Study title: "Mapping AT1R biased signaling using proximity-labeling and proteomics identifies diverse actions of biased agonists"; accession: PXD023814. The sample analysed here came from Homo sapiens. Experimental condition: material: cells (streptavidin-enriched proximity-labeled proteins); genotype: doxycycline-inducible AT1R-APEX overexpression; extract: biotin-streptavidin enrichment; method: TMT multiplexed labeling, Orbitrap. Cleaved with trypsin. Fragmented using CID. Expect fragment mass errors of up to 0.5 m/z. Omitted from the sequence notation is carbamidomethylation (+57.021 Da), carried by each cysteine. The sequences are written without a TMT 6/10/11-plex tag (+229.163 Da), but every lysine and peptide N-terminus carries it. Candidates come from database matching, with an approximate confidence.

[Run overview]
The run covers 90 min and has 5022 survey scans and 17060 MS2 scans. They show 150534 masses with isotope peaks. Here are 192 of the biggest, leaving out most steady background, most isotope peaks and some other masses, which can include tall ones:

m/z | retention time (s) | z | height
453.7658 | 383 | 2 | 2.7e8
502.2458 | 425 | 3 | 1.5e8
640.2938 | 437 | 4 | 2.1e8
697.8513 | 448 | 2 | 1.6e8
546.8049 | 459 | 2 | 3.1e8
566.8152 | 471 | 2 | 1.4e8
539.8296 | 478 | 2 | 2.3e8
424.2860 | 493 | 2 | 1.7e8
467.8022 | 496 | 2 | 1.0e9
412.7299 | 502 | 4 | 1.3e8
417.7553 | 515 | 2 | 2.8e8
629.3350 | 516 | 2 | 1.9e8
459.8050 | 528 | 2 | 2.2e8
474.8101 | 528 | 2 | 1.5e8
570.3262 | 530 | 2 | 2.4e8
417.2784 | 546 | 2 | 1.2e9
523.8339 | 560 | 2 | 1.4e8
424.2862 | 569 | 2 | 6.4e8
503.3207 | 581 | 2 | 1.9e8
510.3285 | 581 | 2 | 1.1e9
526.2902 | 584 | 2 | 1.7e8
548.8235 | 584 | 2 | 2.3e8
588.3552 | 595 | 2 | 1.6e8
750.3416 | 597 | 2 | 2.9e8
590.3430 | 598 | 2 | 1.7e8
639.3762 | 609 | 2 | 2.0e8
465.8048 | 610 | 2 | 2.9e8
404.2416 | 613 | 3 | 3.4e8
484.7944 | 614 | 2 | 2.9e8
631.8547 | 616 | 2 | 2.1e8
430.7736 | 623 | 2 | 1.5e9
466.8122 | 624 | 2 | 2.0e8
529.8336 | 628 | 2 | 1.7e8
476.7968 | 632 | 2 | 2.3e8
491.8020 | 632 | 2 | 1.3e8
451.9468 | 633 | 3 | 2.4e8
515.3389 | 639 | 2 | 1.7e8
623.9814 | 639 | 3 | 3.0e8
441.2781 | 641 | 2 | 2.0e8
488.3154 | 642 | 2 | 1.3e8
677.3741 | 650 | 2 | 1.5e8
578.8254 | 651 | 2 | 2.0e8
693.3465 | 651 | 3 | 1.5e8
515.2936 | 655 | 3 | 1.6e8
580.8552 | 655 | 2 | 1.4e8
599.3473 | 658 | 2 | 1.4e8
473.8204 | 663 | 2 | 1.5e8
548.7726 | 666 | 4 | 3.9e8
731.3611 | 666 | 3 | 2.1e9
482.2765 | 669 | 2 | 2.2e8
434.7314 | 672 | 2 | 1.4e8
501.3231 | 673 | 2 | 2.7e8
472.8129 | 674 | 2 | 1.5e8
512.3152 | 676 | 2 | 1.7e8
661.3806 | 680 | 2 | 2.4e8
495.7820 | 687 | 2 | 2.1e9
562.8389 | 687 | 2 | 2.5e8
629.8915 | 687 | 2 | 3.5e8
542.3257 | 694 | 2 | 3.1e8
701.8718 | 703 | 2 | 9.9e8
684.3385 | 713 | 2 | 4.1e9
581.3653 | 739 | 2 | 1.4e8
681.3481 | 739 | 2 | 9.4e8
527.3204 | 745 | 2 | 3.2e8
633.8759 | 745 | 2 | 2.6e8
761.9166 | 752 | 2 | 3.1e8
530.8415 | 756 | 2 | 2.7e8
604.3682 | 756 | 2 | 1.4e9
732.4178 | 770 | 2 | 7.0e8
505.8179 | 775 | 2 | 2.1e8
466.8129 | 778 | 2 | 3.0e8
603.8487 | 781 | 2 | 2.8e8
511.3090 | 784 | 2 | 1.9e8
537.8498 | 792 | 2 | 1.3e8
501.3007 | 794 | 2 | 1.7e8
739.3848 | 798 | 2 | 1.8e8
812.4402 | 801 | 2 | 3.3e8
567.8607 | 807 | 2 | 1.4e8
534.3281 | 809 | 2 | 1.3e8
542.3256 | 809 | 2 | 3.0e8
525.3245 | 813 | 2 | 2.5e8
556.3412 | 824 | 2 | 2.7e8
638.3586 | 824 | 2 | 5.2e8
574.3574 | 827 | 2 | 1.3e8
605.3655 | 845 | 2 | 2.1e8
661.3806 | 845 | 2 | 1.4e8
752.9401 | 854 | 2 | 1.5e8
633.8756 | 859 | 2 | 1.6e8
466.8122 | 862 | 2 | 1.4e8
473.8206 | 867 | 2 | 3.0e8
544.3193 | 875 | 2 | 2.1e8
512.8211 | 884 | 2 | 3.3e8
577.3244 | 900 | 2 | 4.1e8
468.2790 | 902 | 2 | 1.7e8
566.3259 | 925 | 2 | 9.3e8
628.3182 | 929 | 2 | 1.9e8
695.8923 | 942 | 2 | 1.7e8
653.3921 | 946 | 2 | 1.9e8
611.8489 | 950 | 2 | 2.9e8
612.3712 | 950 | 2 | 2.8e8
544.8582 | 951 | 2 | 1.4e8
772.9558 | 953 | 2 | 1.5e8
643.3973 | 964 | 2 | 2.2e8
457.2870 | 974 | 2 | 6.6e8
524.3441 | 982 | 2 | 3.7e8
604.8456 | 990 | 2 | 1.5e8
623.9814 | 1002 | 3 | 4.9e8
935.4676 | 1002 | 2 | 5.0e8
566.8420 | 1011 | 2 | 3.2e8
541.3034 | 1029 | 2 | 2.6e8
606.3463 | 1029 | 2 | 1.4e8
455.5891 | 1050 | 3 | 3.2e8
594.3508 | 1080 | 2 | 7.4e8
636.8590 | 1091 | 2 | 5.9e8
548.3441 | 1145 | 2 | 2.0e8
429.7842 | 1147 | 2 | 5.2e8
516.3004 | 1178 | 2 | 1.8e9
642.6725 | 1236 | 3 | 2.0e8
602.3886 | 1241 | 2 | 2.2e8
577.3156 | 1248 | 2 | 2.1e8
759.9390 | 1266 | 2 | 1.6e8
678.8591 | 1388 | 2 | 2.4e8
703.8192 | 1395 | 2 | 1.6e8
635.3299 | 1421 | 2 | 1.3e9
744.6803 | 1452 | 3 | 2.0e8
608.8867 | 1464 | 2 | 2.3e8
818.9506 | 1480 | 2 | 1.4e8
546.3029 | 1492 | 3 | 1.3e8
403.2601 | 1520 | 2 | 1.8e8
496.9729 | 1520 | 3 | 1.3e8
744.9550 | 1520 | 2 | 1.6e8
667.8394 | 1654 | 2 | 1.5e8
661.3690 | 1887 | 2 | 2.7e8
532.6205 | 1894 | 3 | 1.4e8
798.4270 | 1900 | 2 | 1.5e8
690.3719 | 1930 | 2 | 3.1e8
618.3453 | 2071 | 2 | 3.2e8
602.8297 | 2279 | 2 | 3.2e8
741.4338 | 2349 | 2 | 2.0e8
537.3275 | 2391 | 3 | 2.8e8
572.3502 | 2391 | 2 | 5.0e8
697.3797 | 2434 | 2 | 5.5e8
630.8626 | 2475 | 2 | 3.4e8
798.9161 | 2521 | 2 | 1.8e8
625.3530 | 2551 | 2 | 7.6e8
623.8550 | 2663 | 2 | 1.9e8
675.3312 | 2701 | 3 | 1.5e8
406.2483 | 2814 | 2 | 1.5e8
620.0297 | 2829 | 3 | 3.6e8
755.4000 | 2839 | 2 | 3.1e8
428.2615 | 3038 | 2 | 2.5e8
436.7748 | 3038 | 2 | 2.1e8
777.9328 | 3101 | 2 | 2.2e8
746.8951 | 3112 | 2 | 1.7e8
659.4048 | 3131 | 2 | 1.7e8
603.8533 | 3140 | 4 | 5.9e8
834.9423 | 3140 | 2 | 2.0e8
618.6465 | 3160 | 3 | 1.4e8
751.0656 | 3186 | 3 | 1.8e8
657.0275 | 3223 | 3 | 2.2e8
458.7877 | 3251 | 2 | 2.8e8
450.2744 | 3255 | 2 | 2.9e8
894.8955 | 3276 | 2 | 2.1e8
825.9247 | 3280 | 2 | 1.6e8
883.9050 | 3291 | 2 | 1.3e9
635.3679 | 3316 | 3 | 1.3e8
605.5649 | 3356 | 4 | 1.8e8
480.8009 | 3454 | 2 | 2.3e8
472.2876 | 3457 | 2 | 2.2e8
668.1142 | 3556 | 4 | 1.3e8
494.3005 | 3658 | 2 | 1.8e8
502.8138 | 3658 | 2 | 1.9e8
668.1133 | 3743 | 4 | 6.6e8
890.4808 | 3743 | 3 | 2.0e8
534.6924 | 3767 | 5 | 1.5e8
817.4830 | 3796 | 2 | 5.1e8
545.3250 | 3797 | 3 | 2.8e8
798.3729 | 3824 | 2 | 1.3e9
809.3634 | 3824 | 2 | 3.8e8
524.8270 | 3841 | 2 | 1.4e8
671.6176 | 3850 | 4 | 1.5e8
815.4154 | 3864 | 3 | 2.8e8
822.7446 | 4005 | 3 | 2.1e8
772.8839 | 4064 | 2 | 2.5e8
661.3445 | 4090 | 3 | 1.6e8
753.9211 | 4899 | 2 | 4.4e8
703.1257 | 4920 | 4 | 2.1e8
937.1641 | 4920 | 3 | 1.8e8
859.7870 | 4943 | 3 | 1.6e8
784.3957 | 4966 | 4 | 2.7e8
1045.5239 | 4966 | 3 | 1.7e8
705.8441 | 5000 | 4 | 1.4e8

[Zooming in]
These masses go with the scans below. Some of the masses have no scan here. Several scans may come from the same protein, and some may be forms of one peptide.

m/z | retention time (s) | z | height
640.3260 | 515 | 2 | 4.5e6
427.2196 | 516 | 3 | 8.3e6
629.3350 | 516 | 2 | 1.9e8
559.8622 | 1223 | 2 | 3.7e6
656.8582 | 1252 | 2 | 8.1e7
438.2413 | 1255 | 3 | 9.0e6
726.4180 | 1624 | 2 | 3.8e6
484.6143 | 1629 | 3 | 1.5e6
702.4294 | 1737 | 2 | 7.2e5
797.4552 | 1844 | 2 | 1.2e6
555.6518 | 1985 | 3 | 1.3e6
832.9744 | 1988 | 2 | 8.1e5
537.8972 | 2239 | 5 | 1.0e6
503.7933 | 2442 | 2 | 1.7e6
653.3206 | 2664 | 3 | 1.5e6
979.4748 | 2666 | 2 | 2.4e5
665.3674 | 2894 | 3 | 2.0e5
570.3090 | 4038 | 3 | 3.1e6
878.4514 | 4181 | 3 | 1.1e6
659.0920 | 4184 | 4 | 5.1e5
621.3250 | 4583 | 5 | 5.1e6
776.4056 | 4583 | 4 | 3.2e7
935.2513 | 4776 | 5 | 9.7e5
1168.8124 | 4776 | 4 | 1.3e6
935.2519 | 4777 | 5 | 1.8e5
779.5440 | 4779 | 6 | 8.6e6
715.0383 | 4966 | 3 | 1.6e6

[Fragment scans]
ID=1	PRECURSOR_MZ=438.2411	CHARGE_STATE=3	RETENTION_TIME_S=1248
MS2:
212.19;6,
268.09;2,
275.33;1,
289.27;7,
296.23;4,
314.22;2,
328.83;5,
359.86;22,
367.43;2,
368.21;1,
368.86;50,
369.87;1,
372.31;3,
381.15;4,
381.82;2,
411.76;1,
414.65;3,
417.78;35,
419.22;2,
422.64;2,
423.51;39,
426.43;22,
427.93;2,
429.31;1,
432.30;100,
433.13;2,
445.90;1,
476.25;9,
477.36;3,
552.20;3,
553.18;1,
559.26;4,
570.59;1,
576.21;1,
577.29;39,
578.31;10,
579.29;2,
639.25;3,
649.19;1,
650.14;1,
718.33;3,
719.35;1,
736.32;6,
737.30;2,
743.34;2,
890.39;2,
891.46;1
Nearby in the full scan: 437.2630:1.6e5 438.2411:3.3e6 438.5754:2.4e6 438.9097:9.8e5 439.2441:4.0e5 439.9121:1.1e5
Rank 1: FVTPSEPVAH
Posterior probability: 0.99
Source protein: Insulin receptor substrate 4 (IRS4, O14654)
Ions assigned:
- 212.19: y4^2
- 552.20: y5
- 639.25: y6
- 736.32: y7
- 368.86: y7^2
- 476.25: b2
- 577.29: b3
- 381.15: b5^2
- 890.39: b6
- 718.33: y7-18
- 359.86: y7-18^2
- 559.26: b3-18
- 743.34: b5-18
- 372.31: b5-18^2
- 432.30: p-18^3
- 477.36: b2 iso1
- 553.18: y5 iso1
- 578.31: b3 iso1
- 719.35: y7-18 iso1
- 737.30: y7 iso1
- 891.46: b6 iso1

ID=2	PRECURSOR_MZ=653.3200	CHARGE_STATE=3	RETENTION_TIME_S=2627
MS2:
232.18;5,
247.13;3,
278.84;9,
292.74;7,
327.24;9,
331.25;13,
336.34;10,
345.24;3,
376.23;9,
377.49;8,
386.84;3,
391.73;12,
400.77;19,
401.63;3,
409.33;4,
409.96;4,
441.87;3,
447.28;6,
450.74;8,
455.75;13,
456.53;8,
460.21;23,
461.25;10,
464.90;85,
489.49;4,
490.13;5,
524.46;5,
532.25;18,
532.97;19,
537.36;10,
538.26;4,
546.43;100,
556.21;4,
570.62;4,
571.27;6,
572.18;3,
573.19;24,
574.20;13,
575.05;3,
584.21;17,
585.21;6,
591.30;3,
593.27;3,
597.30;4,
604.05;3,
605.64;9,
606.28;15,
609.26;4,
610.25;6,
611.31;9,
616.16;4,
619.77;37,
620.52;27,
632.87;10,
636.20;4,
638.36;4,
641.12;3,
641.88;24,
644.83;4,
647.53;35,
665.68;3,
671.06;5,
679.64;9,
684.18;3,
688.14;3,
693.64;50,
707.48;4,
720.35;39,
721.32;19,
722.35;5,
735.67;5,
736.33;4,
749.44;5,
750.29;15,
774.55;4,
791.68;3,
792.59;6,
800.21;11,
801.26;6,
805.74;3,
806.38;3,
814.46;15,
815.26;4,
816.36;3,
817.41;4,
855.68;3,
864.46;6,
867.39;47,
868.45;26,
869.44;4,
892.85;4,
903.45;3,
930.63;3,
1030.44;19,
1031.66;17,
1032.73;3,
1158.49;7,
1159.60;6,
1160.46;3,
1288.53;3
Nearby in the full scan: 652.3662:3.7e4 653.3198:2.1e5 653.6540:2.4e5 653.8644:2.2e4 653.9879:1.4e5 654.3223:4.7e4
Rank 1: CGHSEQYFFLEVGR
Posterior probability: 0.99
Source protein: Insulin receptor substrate 4 (IRS4, O14654)
Ions assigned:
- 232.18: y2
- 331.25: y3
- 460.21: y4
- 573.19: y5
- 720.35: y6
- 867.39: y7
- 1030.44: y8
- 1158.49: y9
- 447.28: b2
- 584.21: b3
- 336.34: b4^2
- 800.21: b5
- 400.77: b5^2
- 464.90: b6^2
- 546.43: b7^2
- 619.77: b8^2
- 693.64: b9^2
- 750.29: b10^2
- 814.46: b11^2
- 537.36: b7-18^2
- 647.53: p-18^3
- 585.21: b3 iso1
- 721.32: y6 iso1
- 801.26: b5 iso1
- 868.45: y7 iso1

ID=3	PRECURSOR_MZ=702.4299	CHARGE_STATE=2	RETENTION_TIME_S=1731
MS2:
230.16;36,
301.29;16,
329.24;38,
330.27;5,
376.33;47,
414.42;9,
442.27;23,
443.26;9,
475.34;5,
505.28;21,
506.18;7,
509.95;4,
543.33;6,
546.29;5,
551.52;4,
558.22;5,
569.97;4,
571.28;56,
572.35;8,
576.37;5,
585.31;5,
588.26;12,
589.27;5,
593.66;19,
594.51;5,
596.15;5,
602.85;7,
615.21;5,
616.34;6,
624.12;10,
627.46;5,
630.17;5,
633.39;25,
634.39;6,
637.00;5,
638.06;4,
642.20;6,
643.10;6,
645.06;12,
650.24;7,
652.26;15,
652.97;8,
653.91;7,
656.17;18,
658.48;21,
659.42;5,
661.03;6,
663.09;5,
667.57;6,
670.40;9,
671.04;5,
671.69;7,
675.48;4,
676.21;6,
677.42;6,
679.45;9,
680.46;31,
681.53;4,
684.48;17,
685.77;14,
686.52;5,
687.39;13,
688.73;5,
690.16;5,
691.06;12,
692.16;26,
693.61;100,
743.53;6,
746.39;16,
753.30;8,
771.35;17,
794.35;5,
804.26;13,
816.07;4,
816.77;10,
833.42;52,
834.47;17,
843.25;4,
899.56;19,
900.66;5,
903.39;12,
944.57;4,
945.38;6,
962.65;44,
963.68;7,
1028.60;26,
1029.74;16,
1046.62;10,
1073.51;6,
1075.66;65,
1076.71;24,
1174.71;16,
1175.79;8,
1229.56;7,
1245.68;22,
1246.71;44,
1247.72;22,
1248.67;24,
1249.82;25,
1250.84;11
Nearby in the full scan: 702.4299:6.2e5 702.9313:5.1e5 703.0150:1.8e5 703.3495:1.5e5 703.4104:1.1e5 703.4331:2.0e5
Rank 1: VIESLQEK
Posterior probability: 0.99
Source protein: Junctional cadherin 5-associated protein (JCAD, Q9P266)
Ions assigned:
- 376.33: y1
- 505.28: y2
- 633.39: y3
- 746.39: y4
- 833.42: y5
- 962.65: y6
- 1075.66: y7
- 329.24: b1
- 442.27: b2
- 571.28: b3
- 658.48: b4
- 771.35: b5
- 899.56: b6
- 1028.60: b7
- 616.34: y3-17
- 944.57: y6-18
- 301.29: a1
- 414.42: a2
- 543.33: a3
- 743.53: a5
- 693.61: p-18^2
- 443.26: b2 iso1
- 506.18: y2 iso1
- 572.35: b3 iso1
- 634.39: y3 iso1
- 659.42: b4 iso1
- 834.47: y5 iso1
- 900.66: b6 iso1
- 963.68: y6 iso1
- 1029.74: b7 iso1
- 1076.71: y7 iso1

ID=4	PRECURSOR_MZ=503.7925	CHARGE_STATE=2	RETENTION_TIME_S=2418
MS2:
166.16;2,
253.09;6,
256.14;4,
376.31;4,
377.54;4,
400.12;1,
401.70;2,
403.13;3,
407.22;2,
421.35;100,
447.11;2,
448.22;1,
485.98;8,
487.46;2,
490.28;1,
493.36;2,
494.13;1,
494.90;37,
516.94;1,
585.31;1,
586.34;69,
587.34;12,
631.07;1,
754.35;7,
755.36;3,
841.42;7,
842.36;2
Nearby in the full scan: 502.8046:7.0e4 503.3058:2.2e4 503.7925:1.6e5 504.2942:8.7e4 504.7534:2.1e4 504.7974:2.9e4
Rank 1: AVSVPASF
Posterior probability: 0.99
Source protein: Insulin receptor substrate 4 (IRS4, O14654)
Ions assigned:
- 166.16: y1
- 253.09: y2
- 421.35: y4
- 586.34: b4
- 754.35: b6
- 841.42: b7
- 403.13: y4-18
- 494.90: p-18^2
- 587.34: b4 iso1
- 755.36: b6 iso1
- 842.36: b7 iso1

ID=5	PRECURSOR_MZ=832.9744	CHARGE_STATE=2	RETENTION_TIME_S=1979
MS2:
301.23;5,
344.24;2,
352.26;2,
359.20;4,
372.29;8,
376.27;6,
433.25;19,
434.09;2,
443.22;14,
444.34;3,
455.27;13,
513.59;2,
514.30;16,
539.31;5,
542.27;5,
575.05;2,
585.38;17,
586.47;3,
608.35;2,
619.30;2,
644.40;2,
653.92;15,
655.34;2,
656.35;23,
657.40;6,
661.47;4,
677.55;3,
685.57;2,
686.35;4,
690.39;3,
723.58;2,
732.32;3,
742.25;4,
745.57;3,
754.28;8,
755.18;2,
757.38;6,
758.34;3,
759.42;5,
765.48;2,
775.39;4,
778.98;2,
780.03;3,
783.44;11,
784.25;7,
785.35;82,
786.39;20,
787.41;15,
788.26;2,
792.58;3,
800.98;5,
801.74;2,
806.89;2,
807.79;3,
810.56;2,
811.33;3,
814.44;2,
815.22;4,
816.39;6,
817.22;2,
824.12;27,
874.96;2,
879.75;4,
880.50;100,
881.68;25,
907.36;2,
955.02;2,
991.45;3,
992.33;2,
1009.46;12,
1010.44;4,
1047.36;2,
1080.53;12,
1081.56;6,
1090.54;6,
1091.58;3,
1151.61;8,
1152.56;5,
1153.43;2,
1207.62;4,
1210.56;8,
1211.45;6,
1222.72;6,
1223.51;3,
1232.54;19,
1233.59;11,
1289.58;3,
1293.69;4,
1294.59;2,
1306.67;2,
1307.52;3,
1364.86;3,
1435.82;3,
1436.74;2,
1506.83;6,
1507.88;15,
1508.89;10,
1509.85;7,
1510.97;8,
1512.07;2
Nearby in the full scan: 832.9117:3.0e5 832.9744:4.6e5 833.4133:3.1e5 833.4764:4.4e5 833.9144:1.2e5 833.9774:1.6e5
Rank 1: AAAAAAEPPFYK
Posterior probability: 0.99
Source protein: Insulin receptor substrate 4 (IRS4, O14654)
Ions assigned:
- 376.27: y1
- 539.31: y2
- 686.35: y3
- 783.44: y4
- 880.50: y5
- 1009.46: y6
- 1080.53: y7
- 1151.61: y8
- 1222.72: y9
- 1293.69: y10
- 1364.86: y11
- 301.23: b1
- 372.29: b2
- 443.22: b3
- 514.30: b4
- 585.38: b5
- 656.35: b6
- 785.35: b7
- 1289.58: b11
- 359.20: y1-17
- 765.48: y4-18
- 991.45: y6-18
- 344.24: a2
- 757.38: a7
- 824.12: p-18^2
- 444.34: b3 iso1
- 586.47: b5 iso1
- 657.40: b6 iso1
- 784.25: y4 iso1
- 786.39: b7 iso1
- 881.68: y5 iso1
- 992.33: y6-18 iso1
- 1010.44: y6 iso1
- 1081.56: y7 iso1
- 1152.56: y8 iso1
- 1294.59: y10 iso1

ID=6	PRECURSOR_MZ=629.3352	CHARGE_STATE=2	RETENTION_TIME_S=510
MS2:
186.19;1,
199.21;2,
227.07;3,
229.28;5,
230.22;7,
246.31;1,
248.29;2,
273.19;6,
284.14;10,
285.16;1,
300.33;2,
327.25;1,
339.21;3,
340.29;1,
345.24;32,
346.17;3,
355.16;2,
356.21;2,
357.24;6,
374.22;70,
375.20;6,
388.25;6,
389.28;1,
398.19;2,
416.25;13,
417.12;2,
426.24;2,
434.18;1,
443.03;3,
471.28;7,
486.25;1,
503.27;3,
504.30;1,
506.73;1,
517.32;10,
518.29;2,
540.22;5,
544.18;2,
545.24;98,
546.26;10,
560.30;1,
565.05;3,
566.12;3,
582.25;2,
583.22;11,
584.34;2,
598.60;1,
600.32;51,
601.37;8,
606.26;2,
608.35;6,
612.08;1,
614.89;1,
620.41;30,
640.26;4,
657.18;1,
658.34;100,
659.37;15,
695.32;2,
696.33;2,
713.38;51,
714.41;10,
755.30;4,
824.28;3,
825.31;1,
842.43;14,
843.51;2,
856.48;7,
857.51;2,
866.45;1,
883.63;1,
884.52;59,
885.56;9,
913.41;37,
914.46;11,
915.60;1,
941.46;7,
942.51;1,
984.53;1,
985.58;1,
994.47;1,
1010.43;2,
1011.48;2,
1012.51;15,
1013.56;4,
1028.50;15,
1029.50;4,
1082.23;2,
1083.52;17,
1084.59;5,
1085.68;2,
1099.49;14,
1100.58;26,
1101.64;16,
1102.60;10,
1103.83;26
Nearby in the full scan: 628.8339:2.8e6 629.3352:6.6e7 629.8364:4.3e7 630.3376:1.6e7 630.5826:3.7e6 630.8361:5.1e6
Rank 1: DAEIPEGAAR
Posterior probability: 0.99
Source protein: Insulin receptor substrate 4 (IRS4, O14654)
Ions assigned:
- 374.22: y4
- 503.27: y5
- 600.32: y6
- 713.38: y7
- 842.43: y8
- 913.41: y9
- 345.24: b1
- 416.25: b2
- 545.24: b3
- 658.34: b4
- 755.30: b5
- 884.52: b6
- 941.46: b7
- 1012.51: b8
- 1083.52: b9
- 583.22: y6-17
- 640.26: b4-18
- 388.25: a2
- 517.32: a3
- 856.48: a6
- 620.41: p-18^2
- 375.20: y4 iso1
- 417.12: b2 iso1
- 504.30: y5 iso1
- 546.26: b3 iso1
- 584.34: y6-17 iso1
- 601.37: y6 iso1
- 659.37: b4 iso1
- 714.41: y7 iso1
- 843.51: y8 iso1
- 885.56: b6 iso1
- 914.46: y9 iso1
- 942.51: b7 iso1
- 1013.56: b8 iso1
- 1084.59: b9 iso1

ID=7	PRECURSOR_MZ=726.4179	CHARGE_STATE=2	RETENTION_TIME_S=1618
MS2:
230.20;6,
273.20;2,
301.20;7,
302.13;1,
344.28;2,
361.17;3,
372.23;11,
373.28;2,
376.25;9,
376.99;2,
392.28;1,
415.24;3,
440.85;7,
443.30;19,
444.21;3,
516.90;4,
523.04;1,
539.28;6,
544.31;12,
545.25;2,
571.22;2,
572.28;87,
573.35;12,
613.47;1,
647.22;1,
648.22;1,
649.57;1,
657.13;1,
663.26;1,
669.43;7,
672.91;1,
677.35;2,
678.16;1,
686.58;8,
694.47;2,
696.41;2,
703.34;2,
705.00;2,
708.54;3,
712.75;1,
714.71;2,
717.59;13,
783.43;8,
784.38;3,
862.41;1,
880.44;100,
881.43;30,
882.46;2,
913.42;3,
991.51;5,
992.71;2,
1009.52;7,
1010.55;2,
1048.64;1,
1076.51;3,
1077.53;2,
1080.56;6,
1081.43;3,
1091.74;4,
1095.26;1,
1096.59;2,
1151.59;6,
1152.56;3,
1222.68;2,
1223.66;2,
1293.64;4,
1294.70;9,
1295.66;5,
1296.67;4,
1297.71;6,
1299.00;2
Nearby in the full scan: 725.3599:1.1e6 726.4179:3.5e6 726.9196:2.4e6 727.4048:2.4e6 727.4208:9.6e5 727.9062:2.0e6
Relative to scan 5, this peptide measures about 213.11 Da lighter. Shared peaks include that scan's b3, y1, y2, y4, y5, y6, y7 and y8. Moved by the same mass: that scan's b7 to 572.28 (b4 here), b11 to 1076.51 (b8 here).
Rank 1: AAAEPPFYK
Posterior probability: 0.99
Source protein: Insulin receptor substrate 4 (IRS4, O14654)
Ions assigned:
- 376.25: y1
- 539.28: y2
- 783.43: y4
- 880.44: y5
- 440.85: y5^2
- 1009.52: y6
- 1080.56: y7
- 1151.59: y8
- 301.20: b1
- 372.23: b2
- 443.30: b3
- 572.28: b4
- 913.42: b7
- 1076.51: b8
- 991.51: y6-18
- 273.20: a1
- 344.28: a2
- 415.24: a3
- 544.31: a4
- 717.59: p-18^2
- 373.28: b2 iso1
- 444.21: b3 iso1
- 573.35: b4 iso1
- 784.38: y4 iso1
- 881.43: y5 iso1
- 992.71: y6-18 iso1
- 1010.55: y6 iso1
- 1077.53: b8 iso1
- 1081.43: y7 iso1
- 1152.56: y8 iso1

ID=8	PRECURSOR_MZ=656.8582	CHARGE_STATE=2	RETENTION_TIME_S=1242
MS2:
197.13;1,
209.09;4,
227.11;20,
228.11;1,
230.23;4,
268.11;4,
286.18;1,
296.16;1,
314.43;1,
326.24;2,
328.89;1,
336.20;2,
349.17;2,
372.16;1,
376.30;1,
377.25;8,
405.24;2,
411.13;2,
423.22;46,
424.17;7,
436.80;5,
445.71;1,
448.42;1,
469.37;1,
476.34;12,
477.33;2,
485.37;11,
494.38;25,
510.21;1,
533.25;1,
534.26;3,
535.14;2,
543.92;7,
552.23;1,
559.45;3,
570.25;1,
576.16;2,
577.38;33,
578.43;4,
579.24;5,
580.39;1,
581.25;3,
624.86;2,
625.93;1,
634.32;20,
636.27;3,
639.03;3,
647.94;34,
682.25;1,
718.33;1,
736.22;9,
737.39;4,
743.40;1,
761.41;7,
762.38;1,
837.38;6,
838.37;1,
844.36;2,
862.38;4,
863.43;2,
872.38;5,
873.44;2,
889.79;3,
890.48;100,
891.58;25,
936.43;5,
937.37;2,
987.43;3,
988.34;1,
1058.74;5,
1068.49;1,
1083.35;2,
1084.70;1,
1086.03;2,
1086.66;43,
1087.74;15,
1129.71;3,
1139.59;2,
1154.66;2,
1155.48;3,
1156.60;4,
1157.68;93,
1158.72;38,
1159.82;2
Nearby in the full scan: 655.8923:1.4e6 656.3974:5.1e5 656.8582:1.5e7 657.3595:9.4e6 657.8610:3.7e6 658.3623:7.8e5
Same neutral mass as scan 1, at another charge and at about the same time. The peaks in common include that scan's b2, b3, b6 and y7.
Rank 1: FVTPSEPVAH
Posterior probability: 0.99
Source protein: Insulin receptor substrate 4 (IRS4, O14654)
Ions assigned:
- 227.11: y2
- 423.22: y4
- 736.22: y7
- 837.38: y8
- 936.43: y9
- 377.25: b1
- 476.34: b2
- 577.38: b3
- 761.41: b5
- 890.48: b6
- 987.43: b7
- 1086.66: b8
- 1157.68: b9
- 209.09: y2-18
- 405.24: y4-18
- 534.26: y5-18
- 559.45: b3-18
- 872.38: b6-18
- 1139.59: b9-18
- 1129.71: a9
- 647.94: p-18^2
- 424.17: y4 iso1
- 477.33: b2 iso1
- 535.14: y5-18 iso1
- 578.43: b3 iso1
- 737.39: y7 iso1
- 762.38: b5 iso1
- 838.37: y8 iso1
- 873.44: b6-18 iso1
- 891.58: b6 iso1
- 937.37: y9 iso1
- 988.34: b7 iso1
- 1087.74: b8 iso1
- 1158.72: b9 iso1

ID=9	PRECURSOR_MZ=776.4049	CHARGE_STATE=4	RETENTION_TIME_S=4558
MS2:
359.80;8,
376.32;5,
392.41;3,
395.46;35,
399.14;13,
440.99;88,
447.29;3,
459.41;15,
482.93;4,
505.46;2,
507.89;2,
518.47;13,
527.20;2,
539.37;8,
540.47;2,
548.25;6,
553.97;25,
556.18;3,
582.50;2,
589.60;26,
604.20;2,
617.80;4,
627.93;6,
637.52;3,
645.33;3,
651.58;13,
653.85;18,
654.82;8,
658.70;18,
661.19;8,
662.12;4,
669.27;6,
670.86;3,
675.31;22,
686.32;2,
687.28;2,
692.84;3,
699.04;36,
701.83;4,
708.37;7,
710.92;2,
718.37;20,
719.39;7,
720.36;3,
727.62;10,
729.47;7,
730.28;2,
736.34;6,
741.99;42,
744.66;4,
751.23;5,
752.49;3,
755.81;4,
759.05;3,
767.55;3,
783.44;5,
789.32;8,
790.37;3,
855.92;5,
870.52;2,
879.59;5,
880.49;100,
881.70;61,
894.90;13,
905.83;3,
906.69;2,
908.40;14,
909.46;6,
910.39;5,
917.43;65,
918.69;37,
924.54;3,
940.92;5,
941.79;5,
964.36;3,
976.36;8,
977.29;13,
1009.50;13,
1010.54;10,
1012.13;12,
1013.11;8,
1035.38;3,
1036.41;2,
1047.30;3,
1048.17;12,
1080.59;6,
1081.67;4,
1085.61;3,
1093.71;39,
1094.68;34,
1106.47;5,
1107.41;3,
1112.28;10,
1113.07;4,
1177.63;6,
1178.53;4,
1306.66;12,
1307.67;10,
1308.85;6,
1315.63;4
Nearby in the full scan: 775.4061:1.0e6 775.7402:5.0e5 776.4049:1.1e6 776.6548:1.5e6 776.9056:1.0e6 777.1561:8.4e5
Compared with scan 5, the neutral mass is about 1437.66 Da heavier. Shared peaks include scan 5's y1, y2, y3, y4, y5, y6 and y7.
Rank 1: CGTLGAQPDGEPAALAAAAAAEPPFYK
Posterior probability: 0.99
Source protein: Insulin receptor substrate 4 (IRS4, O14654)
Ions assigned:
- 376.32: y1
- 539.37: y2
- 686.32: y3
- 783.44: y4
- 880.49: y5
- 440.99: y5^2
- 1009.50: y6
- 1080.59: y7
- 894.90: y16^2
- 1093.71: y20^2
- 447.29: b2
- 548.25: b3
- 661.19: b4
- 718.37: b5
- 789.32: b6
- 395.46: b6^2
- 917.43: b7
- 459.41: b7^2
- 1315.63: b11
- 1012.13: b20^2
- 1112.28: b22^2
- 540.47: y2 iso1
- 662.12: b4 iso1
- 719.39: b5 iso1
- 790.37: b6 iso1
- 1010.54: y6 iso1
- 1081.67: y7 iso1

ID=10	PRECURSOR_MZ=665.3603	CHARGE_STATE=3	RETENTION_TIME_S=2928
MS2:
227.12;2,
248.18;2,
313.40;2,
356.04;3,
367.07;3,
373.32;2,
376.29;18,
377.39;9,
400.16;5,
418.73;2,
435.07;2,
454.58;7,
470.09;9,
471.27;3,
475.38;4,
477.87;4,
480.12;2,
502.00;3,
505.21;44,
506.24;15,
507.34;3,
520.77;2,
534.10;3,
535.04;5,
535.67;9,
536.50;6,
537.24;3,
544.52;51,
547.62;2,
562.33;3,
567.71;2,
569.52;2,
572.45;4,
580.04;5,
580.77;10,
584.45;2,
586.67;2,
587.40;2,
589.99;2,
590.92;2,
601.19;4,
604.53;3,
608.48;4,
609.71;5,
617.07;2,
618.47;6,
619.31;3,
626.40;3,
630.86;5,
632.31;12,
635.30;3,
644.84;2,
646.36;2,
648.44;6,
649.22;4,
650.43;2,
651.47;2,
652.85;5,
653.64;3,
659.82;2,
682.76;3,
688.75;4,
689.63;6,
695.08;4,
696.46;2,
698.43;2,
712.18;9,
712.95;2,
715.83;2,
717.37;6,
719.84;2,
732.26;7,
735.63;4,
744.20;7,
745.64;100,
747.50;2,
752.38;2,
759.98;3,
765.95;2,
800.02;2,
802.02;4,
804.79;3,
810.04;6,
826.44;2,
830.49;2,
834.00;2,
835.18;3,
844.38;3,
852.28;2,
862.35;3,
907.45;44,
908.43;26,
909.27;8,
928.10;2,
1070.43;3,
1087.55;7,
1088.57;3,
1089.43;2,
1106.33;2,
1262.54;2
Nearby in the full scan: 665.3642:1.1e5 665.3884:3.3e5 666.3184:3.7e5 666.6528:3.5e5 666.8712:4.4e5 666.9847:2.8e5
Rank 1: LCQLYPEENLEK
Posterior probability: 0.99
Source protein: Zinc finger CCHC domain-containing protein 14 (ZCCHC14, Q8WYQ9)
Ions assigned:
- 376.29: y1
- 505.21: y2
- 618.47: y3
- 732.26: y4
- 1087.55: y7
- 544.52: y7^2
- 826.44: y11^2
- 907.45: b5
- 1262.54: b8
- 632.31: b8^2
- 745.64: b10^2
- 535.67: y7-18^2 or y7-17^2
- 506.24: y2 iso1
- 908.43: b5 iso1
- 1088.57: y7 iso1

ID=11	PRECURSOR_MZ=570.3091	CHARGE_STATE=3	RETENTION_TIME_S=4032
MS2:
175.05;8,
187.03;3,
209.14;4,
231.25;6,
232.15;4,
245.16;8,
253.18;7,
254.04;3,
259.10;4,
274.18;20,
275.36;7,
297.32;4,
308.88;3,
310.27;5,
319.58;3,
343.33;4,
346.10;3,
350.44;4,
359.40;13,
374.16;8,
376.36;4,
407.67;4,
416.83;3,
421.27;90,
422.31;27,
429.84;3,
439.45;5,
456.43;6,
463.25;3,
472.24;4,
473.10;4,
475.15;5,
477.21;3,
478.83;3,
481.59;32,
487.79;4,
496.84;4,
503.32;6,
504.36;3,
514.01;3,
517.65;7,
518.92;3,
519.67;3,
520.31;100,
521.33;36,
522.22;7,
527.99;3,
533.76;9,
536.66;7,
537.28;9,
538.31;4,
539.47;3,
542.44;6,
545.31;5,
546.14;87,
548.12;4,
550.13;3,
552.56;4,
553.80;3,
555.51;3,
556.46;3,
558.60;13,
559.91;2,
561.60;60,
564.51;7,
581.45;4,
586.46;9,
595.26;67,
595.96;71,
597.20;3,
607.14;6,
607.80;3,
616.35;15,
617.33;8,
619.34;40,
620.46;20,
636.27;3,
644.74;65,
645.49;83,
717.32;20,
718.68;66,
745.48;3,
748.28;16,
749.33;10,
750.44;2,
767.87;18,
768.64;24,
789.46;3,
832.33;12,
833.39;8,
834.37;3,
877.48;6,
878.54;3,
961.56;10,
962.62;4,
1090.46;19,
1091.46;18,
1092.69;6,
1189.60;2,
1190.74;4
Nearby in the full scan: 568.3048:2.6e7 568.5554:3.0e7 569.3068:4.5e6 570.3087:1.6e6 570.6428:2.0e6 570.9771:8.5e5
Rank 1: LCLTDEEVVFVR
Posterior probability: 0.99
Source protein: Insulin receptor substrate 4 (IRS4, O14654)
Ions assigned:
- 175.05: y1
- 274.18: y2
- 421.27: y3
- 520.31: y4
- 619.34: y5
- 748.28: y6
- 877.48: y7
- 496.84: y8^2
- 343.33: b1
- 616.35: b3
- 717.32: b4
- 359.40: b4^2
- 832.33: b5
- 961.56: b6
- 481.59: b6^2
- 1090.46: b7
- 546.14: b7^2
- 595.26: b8^2
- 644.74: b9^2
- 718.68: b10^2
- 767.87: b11^2
- 586.46: b8-18^2
- 422.31: y3 iso1
- 521.33: y4 iso1
- 617.33: b3 iso1
- 620.46: y5 iso1
- 749.33: y6 iso1
- 833.39: b5 iso1
- 878.54: y7 iso1
- 962.62: b6 iso1

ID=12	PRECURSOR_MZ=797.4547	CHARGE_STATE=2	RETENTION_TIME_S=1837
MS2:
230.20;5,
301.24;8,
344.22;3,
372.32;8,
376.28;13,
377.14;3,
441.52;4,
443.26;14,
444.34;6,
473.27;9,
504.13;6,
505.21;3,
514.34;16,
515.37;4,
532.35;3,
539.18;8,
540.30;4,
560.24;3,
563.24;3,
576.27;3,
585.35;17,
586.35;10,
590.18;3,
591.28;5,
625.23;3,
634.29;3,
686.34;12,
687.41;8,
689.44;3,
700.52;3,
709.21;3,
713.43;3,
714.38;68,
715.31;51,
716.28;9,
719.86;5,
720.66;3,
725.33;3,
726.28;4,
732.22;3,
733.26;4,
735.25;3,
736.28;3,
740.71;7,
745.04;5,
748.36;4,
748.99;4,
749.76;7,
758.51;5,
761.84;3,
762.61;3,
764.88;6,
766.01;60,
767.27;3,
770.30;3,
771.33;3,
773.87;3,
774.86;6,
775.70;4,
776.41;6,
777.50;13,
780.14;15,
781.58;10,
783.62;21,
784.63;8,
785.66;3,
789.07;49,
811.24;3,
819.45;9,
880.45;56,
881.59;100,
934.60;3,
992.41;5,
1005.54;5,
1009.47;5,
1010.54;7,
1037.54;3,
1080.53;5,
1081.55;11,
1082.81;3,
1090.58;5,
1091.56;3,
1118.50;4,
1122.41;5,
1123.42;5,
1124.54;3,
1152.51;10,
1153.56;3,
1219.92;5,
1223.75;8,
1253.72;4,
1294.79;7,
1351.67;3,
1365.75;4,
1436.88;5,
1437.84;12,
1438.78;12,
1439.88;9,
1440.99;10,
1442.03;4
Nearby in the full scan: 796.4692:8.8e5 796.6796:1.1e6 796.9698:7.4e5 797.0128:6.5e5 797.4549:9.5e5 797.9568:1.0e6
Relative to scan 5, this peptide measures about 71.04 Da lighter. Shared peaks include scan 5's b4, b5, y1, y3, y4, y5, y6 and y7. Moved by the same mass: scan 5's b7 to 714.38 (b6 here).
Rank 1: AAAAAEPPFYK
Posterior probability: 0.99
Source protein: Insulin receptor substrate 4 (IRS4, O14654)
Ions assigned:
- 376.28: y1
- 686.34: y3
- 783.62: y4
- 880.45: y5
- 1009.47: y6
- 1080.53: y7
- 576.27: y8^2
- 301.24: b1
- 372.32: b2
- 443.26: b3
- 514.34: b4
- 585.35: b5
- 714.38: b6
- 1037.54: b9-18
- 344.22: a2
- 377.14: y1 iso1
- 444.34: b3 iso1
- 515.37: b4 iso1
- 784.63: y4 iso1

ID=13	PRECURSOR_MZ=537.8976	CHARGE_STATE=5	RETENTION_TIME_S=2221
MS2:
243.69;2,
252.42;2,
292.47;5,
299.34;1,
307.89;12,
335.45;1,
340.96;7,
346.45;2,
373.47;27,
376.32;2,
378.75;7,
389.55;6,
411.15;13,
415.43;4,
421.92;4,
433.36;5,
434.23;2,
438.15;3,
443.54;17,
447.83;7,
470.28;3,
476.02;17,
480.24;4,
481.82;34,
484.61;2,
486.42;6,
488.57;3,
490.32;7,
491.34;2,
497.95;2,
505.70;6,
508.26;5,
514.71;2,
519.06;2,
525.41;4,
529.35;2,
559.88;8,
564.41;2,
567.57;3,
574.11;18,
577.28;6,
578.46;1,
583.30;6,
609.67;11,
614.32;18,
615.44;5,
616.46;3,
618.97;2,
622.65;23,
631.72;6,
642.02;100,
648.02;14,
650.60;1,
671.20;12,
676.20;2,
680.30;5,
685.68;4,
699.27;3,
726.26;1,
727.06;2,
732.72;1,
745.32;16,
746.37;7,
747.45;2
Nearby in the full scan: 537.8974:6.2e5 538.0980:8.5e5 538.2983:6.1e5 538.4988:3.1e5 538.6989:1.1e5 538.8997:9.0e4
Rank 1: QQQMPPPPPPPPPPPPAGGTGGK
Posterior probability: 0.90
Source protein: Insulin receptor substrate 4 (IRS4, O14654)
Ions assigned:
- 433.36: y2
- 490.32: y3
- 614.32: b3
- 307.89: b3^2
- 745.32: b4
- 434.23: y2 iso1
- 491.34: y3 iso1
- 615.44: b3 iso1
- 746.37: b4 iso1

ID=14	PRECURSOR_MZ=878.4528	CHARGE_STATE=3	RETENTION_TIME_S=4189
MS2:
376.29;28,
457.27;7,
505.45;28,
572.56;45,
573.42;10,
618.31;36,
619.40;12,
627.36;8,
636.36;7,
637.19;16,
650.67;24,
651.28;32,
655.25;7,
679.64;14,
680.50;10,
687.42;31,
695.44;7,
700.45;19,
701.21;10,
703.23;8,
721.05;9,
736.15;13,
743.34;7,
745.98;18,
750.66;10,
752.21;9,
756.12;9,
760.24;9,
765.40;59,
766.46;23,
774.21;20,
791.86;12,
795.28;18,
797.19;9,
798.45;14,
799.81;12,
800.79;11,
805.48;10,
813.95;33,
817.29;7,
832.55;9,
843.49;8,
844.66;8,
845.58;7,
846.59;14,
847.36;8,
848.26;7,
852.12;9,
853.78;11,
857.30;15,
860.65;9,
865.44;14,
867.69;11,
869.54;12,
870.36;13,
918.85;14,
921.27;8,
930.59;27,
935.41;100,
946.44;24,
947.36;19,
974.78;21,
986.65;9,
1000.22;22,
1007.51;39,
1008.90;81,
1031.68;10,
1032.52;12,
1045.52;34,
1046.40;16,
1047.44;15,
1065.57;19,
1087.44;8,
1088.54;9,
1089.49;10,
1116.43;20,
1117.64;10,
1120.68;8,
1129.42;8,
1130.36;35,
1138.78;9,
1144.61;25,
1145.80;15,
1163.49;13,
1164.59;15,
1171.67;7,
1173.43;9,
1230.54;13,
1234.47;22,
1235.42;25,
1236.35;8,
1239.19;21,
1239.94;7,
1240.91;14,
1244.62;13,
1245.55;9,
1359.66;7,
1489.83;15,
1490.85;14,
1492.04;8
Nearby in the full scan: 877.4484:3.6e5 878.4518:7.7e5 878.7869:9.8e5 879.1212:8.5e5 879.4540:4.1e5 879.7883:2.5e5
Rank 1: QVDDCVVAQNMHELFLEK
Posterior probability: 0.99
Source protein: Insulin receptor substrate 4 (IRS4, O14654)
Ions assigned:
- 376.29: y1
- 505.45: y2
- 618.31: y3
- 765.40: y4
- 1007.51: y6
- 1144.61: y7
- 695.44: y9^2
- 795.28: y11^2
- 1031.68: y15^2
- 1138.78: y17^2
- 457.27: b2
- 572.56: b3
- 687.42: b4
- 946.44: b6
- 1045.52: b7
- 1116.43: b8
- 1244.62: b9
- 1489.83: b11
- 813.95: b12^2
- 935.41: b14^2
- 1008.90: b15^2
- 573.42: b3 iso1
- 619.40: y3 iso1
- 766.46: y4 iso1
- 1046.40: b7 iso1
- 1145.80: y7 iso1
- 1245.55: b9 iso1
- 1490.85: b11 iso1

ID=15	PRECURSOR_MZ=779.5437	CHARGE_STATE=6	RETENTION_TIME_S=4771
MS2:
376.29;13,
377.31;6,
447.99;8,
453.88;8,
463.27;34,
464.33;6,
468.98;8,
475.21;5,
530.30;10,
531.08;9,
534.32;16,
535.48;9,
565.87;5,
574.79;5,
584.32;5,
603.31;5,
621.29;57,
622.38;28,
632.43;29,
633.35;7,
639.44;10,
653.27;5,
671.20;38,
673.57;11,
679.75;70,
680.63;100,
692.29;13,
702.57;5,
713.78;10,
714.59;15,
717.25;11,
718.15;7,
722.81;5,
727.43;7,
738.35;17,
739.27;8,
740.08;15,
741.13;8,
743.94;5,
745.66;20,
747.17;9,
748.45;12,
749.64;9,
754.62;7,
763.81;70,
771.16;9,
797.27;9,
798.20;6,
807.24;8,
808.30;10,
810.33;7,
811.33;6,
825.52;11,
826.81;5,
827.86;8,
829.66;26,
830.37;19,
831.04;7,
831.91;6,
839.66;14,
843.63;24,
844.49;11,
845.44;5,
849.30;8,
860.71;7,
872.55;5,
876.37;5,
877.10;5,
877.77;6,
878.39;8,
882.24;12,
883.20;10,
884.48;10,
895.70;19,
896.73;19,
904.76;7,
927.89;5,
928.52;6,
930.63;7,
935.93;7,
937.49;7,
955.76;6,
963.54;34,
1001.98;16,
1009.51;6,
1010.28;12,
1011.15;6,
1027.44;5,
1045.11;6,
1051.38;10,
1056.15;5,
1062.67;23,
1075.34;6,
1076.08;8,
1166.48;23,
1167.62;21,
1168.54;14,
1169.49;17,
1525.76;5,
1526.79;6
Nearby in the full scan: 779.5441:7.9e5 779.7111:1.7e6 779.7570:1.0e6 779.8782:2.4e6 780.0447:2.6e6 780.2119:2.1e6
Rank 1: AFDEDEDDPYVPMRPGVATPLVSSSDYMPMAPQNVSASK
Posterior probability: 0.99
Source protein: Insulin receptor substrate 4 (IRS4, O14654)
Ions assigned:
- 376.29: y1
- 463.27: y2
- 534.32: y3
- 621.29: y4
- 530.30: y8^2
- 565.87: y9^2
- 679.75: y11^2
- 884.48: y14^2
- 1169.49: y20^2
- 692.29: b4
- 807.24: b5
- 1051.38: b7
- 1166.48: b8
- 632.43: b9^2
- 603.31: y4-18
- 464.33: y2 iso1
- 622.38: y4 iso1
- 1167.62: b8 iso1

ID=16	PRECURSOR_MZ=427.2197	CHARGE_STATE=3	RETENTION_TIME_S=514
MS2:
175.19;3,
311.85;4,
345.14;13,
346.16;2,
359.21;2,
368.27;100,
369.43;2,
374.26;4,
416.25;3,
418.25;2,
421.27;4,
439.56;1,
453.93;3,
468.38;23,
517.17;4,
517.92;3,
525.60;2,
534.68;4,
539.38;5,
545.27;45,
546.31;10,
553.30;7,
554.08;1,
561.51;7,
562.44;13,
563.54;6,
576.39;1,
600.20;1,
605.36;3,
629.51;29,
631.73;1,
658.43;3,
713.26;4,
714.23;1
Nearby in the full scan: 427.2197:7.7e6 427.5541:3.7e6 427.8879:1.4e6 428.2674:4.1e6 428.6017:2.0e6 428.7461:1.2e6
Relative to scan 6, this peptide measures about 21.98 Da heavier. The peaks in common include that scan's b1, b2, b3, b4 and y4.
Rank 1: DAEIPEGAAR and a sodium ion in place of a proton (+21.982 Da), position not fixed by the fragments
Posterior probability: 0.90
Source protein: Insulin receptor substrate 4 (IRS4, O14654)
Ions assigned:
- 175.19: y1
- 374.26: y4
- 311.85: y6^2
- 368.27: y7^2
- 468.38: y9^2
- 345.14: b1
- 416.25: b2
- 545.27: b3
- 658.43: b4
- 453.93: b6^2
- 517.92: b8^2
- 553.30: b9^2
- 421.27: p-18^3
- 546.31: b3 iso1

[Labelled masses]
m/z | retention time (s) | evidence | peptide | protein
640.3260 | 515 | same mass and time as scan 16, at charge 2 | DAEIPEGAAR plus a sodium ion in place of a proton (+21.982 Da), site not determined | IRS4
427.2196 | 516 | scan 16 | DAEIPEGAAR, carrying a sodium ion in place of a proton (+21.982 Da) at an undetermined site | IRS4
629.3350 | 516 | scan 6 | DAEIPEGAAR | IRS4
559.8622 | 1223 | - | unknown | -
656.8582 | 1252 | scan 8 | FVTPSEPVAH | IRS4
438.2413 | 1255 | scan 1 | FVTPSEPVAH | IRS4
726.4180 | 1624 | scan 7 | AAAEPPFYK | IRS4
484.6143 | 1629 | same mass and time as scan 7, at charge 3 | AAAEPPFYK | IRS4
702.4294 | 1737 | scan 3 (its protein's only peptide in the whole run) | VIESLQEK | JCAD (rests on one peptide)
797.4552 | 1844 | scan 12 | AAAAAEPPFYK | IRS4
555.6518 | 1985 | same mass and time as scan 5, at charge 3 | AAAAAAEPPFYK | IRS4
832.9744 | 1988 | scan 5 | AAAAAAEPPFYK | IRS4
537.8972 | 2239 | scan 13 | QQQMPPPPPPPPPPPPAGGTGGK | IRS4
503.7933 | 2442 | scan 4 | AVSVPASF | IRS4
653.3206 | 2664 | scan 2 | CGHSEQYFFLEVGR | IRS4
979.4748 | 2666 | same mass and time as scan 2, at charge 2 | CGHSEQYFFLEVGR | IRS4
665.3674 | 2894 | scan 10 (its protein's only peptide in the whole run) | LCQLYPEENLEK | ZCCHC14 (rests on one peptide)
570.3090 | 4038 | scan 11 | LCLTDEEVVFVR | IRS4
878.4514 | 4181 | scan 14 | QVDDCVVAQNMHELFLEK | IRS4
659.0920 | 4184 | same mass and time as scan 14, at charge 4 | QVDDCVVAQNMHELFLEK | IRS4
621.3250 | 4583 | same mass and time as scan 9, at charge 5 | CGTLGAQPDGEPAALAAAAAAEPPFYK | IRS4
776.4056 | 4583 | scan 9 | CGTLGAQPDGEPAALAAAAAAEPPFYK | IRS4
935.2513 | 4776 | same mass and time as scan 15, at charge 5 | AFDEDEDDPYVPMRPGVATPLVSSSDYMPMAPQNVSASK | IRS4
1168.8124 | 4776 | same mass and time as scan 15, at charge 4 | AFDEDEDDPYVPMRPGVATPLVSSSDYMPMAPQNVSASK | IRS4
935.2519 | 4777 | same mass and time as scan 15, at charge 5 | AFDEDEDDPYVPMRPGVATPLVSSSDYMPMAPQNVSASK | IRS4
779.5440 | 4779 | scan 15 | AFDEDEDDPYVPMRPGVATPLVSSSDYMPMAPQNVSASK | IRS4
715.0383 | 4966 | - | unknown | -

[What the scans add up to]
- Scans 1, 2, 4, 5, 6, 7, 8, 9, 11, 12, 13, 14, 15 and 16: 12 peptides of Insulin receptor substrate 4 (IRS4, O14654). These scans cover residues 206-232, 256-267, 285-298, 310-327, 399-408, 425-432, 624-646, 675-684 and 691-729 of its 1257 residues.